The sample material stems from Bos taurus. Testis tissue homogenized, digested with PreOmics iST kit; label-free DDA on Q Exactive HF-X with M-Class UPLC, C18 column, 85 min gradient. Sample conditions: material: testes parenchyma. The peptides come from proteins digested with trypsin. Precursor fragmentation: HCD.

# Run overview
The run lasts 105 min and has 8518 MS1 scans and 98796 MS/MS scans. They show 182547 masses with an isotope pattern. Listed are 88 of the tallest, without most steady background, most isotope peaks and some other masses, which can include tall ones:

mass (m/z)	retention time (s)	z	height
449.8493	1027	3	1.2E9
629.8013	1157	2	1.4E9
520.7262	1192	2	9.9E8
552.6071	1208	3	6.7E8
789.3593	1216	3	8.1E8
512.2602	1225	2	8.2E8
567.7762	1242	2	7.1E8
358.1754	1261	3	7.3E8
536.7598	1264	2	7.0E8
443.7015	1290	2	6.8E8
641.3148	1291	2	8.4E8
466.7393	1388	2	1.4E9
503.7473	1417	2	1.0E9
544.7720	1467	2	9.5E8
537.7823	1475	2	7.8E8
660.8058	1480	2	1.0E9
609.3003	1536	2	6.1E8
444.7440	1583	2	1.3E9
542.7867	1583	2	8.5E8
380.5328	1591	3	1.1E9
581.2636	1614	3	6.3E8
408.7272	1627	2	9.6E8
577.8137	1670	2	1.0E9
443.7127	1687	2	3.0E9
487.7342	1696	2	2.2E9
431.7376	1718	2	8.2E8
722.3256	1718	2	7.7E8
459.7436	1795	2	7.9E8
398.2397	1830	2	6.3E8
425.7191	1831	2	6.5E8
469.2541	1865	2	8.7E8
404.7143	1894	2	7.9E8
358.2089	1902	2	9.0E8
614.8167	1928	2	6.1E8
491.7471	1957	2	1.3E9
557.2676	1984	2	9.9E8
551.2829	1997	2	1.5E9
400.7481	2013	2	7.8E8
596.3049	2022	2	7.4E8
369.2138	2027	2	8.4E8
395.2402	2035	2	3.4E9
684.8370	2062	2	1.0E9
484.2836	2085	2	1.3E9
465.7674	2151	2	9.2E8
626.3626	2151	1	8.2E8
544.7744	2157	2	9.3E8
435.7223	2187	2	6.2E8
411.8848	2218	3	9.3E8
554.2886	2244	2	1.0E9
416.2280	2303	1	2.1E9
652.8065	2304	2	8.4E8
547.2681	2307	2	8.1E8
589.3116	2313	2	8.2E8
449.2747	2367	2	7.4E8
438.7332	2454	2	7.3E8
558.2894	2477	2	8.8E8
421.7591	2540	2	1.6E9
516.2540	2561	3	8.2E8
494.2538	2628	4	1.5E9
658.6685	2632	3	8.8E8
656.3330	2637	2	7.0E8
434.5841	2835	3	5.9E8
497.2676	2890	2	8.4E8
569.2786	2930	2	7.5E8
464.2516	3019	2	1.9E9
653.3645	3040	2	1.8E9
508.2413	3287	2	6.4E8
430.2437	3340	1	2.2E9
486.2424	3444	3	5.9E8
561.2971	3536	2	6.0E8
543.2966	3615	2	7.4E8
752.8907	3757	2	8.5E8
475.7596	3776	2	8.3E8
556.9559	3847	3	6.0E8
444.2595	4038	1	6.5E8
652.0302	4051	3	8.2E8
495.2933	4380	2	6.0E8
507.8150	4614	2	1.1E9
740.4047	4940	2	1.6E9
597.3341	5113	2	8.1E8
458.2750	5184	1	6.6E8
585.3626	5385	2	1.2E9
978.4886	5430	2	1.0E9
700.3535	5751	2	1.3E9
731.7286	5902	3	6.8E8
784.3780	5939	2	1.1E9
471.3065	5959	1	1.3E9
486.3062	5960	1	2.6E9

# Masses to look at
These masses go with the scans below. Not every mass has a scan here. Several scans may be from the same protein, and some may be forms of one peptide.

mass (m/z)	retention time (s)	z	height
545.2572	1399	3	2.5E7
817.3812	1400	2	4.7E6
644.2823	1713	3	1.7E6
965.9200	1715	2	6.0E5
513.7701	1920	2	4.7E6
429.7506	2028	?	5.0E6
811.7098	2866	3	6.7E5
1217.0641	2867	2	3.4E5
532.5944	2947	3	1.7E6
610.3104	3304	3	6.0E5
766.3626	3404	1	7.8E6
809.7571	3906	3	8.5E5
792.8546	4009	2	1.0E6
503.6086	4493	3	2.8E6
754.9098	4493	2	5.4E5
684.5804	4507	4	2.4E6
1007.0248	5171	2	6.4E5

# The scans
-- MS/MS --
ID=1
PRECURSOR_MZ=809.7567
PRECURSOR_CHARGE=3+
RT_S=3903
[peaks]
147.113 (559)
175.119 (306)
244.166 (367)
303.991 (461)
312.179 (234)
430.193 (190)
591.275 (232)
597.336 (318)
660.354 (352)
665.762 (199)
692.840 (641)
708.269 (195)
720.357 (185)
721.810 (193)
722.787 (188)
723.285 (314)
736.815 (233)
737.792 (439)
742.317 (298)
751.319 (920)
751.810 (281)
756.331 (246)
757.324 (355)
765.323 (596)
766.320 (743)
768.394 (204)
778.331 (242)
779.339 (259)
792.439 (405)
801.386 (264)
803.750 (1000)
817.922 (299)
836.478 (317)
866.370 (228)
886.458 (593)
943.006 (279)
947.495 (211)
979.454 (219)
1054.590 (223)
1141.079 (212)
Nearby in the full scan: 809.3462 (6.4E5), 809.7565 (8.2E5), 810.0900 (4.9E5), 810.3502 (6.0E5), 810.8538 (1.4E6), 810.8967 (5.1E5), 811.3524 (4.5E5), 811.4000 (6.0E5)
Candidate peptides: {"EK(cm)NLLHVTDTGVGMTREELVK": "40%"}
Annotation: 147.11 -> y1, 430.19 -> b3, 660.35 -> y12++, 768.39 -> y14++, 803.75 -> prec-H2O+++, 817.92 -> y15++, 886.46 -> y16++, 943.01 -> y17++, 1141.08 -> b20++

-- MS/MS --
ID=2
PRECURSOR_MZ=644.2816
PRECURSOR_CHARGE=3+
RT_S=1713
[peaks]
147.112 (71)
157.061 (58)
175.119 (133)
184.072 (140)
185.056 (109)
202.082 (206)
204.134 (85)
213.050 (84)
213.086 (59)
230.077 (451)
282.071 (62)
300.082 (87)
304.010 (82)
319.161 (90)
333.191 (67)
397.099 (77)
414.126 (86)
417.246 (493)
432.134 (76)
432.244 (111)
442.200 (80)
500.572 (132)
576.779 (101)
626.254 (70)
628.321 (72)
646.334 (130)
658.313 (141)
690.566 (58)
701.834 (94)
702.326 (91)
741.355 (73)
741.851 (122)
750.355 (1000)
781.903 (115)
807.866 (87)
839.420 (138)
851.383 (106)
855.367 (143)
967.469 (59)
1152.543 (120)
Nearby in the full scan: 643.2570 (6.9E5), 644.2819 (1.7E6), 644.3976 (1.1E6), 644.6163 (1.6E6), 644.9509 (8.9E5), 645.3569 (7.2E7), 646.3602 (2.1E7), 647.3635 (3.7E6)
Candidate peptides: {"NDSDPSYGQQGHPNTWK": "99%"}
Annotation: 147.11 -> y1, 202.08 -> a2, 213.05 -> b2-NH3, 213.09 -> int(DP), 230.08 -> b2, 300.08 -> b3-NH3, 333.19 -> y2, 414.13 -> b4-H2O, 432.13 -> b4, 576.78 -> y10++, 658.31 -> y11++, 701.83 -> y12++, 741.36 -> y13-H2O++, 741.85 -> y13-NH3++, 750.36 -> y13++, 807.87 -> y14++, 839.42 -> y7, 851.38 -> y15++, 967.47 -> y8, 1152.54 -> y10

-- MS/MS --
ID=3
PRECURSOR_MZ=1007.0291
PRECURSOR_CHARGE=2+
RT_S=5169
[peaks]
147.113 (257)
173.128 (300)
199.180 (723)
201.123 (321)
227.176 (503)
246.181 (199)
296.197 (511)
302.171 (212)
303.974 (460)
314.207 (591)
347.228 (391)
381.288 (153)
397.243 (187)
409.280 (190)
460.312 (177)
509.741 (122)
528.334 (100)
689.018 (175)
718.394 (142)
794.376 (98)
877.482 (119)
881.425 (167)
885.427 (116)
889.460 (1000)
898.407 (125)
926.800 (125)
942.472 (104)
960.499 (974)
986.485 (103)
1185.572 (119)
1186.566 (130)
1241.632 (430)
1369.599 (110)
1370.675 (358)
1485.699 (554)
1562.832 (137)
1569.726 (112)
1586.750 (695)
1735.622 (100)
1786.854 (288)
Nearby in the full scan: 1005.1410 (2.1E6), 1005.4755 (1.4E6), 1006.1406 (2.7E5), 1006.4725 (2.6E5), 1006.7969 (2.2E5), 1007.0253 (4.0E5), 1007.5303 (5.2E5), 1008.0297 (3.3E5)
Candidate peptides: {"LISLTDEN(-nh3)ALAGNEELTVK": "40%"}
Annotation: 147.11 -> y1, 173.13 -> int(IS-CO), 199.18 -> a2, 201.12 -> int(IS), 227.18 -> b2, 246.18 -> y2, 296.20 -> b3-H2O, 302.17 -> int(SLT), 314.21 -> b3, 347.23 -> y3, 409.28 -> b4-H2O, 460.31 -> y4, 528.33 -> b5, 718.39 -> y6, 885.43 -> y17-NH3++, 889.46 -> y8, 960.50 -> y9, 1241.63 -> y12, 1370.68 -> y13, 1485.70 -> y14, 1569.73 -> y15-NH3, 1586.75 -> y15, 1786.85 -> y17

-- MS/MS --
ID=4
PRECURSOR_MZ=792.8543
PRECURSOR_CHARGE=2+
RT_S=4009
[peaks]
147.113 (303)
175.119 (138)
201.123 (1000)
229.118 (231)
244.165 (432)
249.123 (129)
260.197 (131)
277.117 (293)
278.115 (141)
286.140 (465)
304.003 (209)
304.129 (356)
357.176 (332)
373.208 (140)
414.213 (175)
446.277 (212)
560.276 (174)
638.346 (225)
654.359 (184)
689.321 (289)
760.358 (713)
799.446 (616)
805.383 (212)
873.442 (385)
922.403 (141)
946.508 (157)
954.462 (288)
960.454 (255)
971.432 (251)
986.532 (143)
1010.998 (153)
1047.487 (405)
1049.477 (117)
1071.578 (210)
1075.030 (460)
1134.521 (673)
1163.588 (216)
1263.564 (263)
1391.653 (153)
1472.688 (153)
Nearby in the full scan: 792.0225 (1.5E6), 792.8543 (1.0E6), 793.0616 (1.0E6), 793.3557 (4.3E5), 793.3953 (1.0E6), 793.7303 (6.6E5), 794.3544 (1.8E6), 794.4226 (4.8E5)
Candidate peptides: {"SSFESSC(cam)PQQ(deam)WIK": "45%", "SSFESSC(cam)PQ(deam)QWIK": "40%"}
Annotation (top candidate): 147.11 -> y1, 260.20 -> y2, 304.13 -> b3-H2O, 446.28 -> y3, 960.45 -> y7, 1047.49 -> y8, 1134.52 -> y9, 1263.56 -> y10

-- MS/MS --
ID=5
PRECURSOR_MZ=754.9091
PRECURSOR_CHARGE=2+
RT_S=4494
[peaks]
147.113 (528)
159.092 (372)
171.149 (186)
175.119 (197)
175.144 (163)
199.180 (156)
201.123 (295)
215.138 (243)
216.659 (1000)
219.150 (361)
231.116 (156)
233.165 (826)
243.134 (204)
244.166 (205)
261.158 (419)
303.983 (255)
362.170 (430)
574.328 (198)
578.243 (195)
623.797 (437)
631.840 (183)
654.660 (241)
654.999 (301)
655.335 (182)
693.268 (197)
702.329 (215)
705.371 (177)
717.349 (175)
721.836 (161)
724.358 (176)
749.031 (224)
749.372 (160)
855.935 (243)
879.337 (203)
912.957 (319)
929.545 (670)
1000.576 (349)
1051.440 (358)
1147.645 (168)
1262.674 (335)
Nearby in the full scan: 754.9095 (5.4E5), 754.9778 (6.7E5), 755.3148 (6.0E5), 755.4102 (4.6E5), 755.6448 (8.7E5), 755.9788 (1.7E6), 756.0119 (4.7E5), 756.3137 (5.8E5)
Candidate peptides: {"VFDFAGEEVRVIK": "99%"}
Annotation: 147.11 -> y1, 219.15 -> a2, 362.17 -> b3, 574.33 -> y10++, 631.84 -> y11++, 705.37 -> y12++, 929.55 -> y8, 1000.58 -> y9, 1147.65 -> y10, 1262.67 -> y11

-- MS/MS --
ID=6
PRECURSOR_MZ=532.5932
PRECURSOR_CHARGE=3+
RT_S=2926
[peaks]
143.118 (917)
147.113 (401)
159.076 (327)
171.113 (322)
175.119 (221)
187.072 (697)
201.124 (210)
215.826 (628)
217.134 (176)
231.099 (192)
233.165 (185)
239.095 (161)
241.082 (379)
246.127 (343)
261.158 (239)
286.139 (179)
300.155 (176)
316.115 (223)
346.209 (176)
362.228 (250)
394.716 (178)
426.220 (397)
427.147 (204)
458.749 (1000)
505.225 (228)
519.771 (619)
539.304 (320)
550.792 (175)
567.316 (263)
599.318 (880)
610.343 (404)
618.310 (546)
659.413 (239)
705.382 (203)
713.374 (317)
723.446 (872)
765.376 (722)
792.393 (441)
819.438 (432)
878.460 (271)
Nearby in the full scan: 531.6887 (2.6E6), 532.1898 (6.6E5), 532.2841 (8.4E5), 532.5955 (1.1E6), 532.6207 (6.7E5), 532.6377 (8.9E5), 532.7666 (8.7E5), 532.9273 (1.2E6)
Candidate peptides: {"EEEGIGEELAIHNR": "90%"}
Annotation: 175.12 -> y1, 231.10 -> a2, 241.08 -> b2-H2O, 426.22 -> y3, 427.15 -> b4-H2O, 519.77 -> y9++, 539.30 -> y4, 610.34 -> y5
Probably mixed in: GEIFLDENK/2 at m/z 532.77, with 147.11 -> y1, 187.07 -> b2, 261.16 -> y2, 300.16 -> b3, 505.23 -> y4, 618.31 -> y5, 765.38 -> y6, 878.46 -> y7

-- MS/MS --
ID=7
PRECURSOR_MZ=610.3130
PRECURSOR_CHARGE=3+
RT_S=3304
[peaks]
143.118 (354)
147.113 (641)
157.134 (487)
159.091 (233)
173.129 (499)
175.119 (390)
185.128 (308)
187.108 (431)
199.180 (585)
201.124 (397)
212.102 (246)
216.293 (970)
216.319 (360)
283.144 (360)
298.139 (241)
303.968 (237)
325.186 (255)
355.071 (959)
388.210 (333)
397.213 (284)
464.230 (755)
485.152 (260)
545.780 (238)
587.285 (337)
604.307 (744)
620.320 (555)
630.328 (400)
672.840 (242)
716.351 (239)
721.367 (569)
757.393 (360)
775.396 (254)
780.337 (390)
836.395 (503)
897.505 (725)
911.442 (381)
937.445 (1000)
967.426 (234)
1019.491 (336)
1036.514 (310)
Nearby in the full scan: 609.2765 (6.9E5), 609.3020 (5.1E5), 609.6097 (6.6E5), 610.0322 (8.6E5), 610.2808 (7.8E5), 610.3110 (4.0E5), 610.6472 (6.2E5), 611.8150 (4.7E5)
Candidate peptides: {"EK(cm)NLLHVTDTGVGMTR": "75%"}
Annotation: 173.13 -> int(VT-CO), 175.12 -> y1, 201.12 -> int(VT), 298.14 -> b2-H2O, 388.21 -> b6-H2O++, 397.21 -> b6++, 464.23 -> y4, 545.78 -> b9-H2O++, 587.29 -> y11++, 604.31 -> prec-H2O+++, 620.32 -> y6, 721.37 -> y7, 757.39 -> y14++, 836.40 -> y8, 937.45 -> y9, 1019.49 -> y10-NH3, 1036.51 -> y10

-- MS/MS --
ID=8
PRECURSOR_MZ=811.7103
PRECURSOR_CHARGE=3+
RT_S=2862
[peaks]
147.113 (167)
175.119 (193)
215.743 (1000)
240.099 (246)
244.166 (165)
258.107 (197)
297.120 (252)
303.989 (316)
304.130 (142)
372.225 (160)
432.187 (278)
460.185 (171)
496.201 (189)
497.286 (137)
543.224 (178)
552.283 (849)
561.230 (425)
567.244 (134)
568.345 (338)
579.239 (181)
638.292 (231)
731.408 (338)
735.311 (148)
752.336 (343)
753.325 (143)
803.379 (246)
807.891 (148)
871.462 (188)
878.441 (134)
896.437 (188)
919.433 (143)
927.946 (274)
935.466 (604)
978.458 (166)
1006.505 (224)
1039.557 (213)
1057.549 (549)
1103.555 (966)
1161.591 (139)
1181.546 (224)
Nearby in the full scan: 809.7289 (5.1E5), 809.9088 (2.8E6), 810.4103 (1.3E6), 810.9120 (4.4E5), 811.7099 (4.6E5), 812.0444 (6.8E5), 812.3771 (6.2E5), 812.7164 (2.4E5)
Candidate peptides: {"EQGYTPSGPGNQNPAGM(ox)YPVAGPK": "99%"}
Annotation: 147.11 -> y1, 240.10 -> b2-H2O, 244.17 -> y2, 258.11 -> b2, 297.12 -> b3-H2O, 372.23 -> y4, 460.19 -> b4-H2O, 552.28 -> y11++, 561.23 -> b5-H2O, 568.35 -> y6, 579.24 -> b5, 731.41 -> y7, 871.46 -> y9-CH4SO, 878.44 -> y8, 919.43 -> y19-NH3++, 927.95 -> y19++, 935.47 -> y9, 978.46 -> y20++, 1006.51 -> y10, 1039.56 -> y11-CH4SO, 1103.56 -> y11

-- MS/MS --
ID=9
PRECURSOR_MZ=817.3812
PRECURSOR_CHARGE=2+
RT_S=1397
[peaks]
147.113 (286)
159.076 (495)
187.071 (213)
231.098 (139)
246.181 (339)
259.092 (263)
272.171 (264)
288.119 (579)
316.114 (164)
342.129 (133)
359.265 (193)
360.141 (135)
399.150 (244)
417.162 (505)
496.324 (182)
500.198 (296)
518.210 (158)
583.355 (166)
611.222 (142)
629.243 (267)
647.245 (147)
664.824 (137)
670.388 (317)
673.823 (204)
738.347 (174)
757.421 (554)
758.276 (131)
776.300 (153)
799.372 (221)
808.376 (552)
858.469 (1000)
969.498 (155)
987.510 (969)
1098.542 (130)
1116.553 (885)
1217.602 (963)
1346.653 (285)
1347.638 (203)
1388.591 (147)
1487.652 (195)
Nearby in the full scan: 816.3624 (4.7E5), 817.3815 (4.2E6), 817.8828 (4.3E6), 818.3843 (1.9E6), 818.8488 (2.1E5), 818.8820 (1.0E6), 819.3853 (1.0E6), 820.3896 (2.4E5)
Candidate peptides: {"TGEETEETSSSHLVK": "99%"}
Annotation: 147.11 -> y1, 159.08 -> b2, 187.07 -> int(GE), 231.10 -> int(ET), 246.18 -> y2, 259.09 -> int(EE), 288.12 -> b3, 316.11 -> int(GEE), 342.13 -> int(EET-H2O), 359.27 -> y3, 360.14 -> int(EET), 399.15 -> b4-H2O, 417.16 -> b4, 496.32 -> y4, 500.20 -> b5-H2O, 518.21 -> b5, 583.36 -> y5, 629.24 -> b6-H2O, 647.25 -> b6, 664.82 -> y12-H2O++, 670.39 -> y6, 673.82 -> y12++, 738.35 -> y13++, 757.42 -> y7, 776.30 -> b7, 808.38 -> prec-H2O++, 858.47 -> y8, 969.50 -> y9-H2O, 987.51 -> y9, 1098.54 -> y10-H2O, 1116.55 -> y10, 1217.60 -> y11, 1346.65 -> y12, 1388.59 -> b13, 1487.65 -> b14

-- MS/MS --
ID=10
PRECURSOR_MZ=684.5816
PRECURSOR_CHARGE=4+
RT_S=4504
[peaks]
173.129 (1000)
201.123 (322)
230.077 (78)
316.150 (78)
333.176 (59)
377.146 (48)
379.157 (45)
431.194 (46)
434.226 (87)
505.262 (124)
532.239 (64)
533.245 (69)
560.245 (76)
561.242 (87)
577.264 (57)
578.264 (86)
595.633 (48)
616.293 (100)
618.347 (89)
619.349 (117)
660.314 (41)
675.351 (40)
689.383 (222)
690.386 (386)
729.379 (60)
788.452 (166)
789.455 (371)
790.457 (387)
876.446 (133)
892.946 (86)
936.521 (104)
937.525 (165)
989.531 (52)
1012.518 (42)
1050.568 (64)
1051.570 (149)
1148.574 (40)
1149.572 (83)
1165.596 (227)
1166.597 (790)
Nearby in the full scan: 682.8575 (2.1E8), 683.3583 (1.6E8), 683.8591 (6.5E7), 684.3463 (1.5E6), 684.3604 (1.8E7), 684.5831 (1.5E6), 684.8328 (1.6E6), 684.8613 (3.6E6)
Candidate peptides: {"GGPAGSMGPPAAPSSFRPEDELEHLTK": "60%"}
Annotation: 505.26 -> y12+++, 595.63 -> y15+++, 675.35 -> y18+++, 892.95 -> y15++, 1012.52 -> y18++

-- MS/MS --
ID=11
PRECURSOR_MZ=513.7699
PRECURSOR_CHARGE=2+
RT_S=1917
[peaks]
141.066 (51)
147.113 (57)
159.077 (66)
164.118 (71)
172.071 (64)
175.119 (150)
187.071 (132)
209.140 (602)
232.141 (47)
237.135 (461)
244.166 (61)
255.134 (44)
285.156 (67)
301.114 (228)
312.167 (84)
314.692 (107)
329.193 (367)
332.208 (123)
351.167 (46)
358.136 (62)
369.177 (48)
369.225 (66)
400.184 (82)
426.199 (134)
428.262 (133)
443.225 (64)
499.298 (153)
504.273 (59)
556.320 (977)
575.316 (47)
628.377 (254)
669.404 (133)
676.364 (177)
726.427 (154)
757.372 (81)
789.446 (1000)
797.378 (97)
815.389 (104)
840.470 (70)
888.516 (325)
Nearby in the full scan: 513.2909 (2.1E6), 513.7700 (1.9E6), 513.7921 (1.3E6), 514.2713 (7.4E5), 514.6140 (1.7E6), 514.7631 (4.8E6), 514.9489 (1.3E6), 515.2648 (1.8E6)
Candidate peptides: {"GENGLGAVPGR": "99%"}
Annotation: 159.08 -> a2, 175.12 -> y1, 187.07 -> b2, 232.14 -> y2, 285.16 -> int(NGL), 301.11 -> b3, 312.17 -> y3-NH3, 329.19 -> y3, 358.14 -> b4, 428.26 -> y4, 499.30 -> y5, 556.32 -> y6, 669.40 -> y7, 726.43 -> y8, 840.47 -> y9

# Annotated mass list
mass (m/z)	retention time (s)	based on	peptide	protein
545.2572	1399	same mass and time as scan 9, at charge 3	TGEETEETSSSHLVK	CFDP1
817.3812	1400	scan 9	TGEETEETSSSHLVK	CFDP1
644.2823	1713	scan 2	NDSDPSYGQQGHPNTWK	LPP
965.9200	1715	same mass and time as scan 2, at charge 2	NDSDPSYGQQGHPNTWK	LPP
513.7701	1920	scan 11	GENGLGAVPGR	HYI
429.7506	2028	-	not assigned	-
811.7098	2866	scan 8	EQGYTPSGPGNQNPAGM(ox)YPVAGPK	LPP
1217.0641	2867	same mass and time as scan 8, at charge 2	EQGYTPSGPGNQNPAGM(ox)YPVAGPK	LPP
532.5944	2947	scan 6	EEEGIGEELAIHNR	CFDP1
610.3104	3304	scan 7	EK(cm)NLLHVTDTGVGMTR (uncertain)	HSP90B1, if the peptide is right
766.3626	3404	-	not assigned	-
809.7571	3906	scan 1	EK(cm)NLLHVTDTGVGMTREELVK (only a guess)	HSP90B1, if the peptide is right
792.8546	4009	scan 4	SSFESSC(cam)PQQ(deam)WIK (site uncertain)	COA6
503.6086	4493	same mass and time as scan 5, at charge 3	VFDFAGEEVRVIK	CFDP1
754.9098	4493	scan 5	VFDFAGEEVRVIK	CFDP1
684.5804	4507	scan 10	GGPAGSMGPPAAPSSFRPEDELEHLTK (uncertain)	LPP, if the peptide is right
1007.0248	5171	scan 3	LISLTDEN(-nh3)ALAGNEELTVK (only a guess)	HSP90B1, if the peptide is right

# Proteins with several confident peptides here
- Scans 2 and 8: 2 peptides of LIM domain containing preferred translocation partner in lipoma (LPP, E1BMD6). These scans cover residues 313-329 and 331-354 of its 614 residues. Scan 10 may belong here too.
- Scans 5, 6 and 9: 3 peptides of Craniofacial development protein 1 (CFDP1, Q8HXY9). These scans cover residues 134-148, 166-178 and 251-264 of its 297 residues.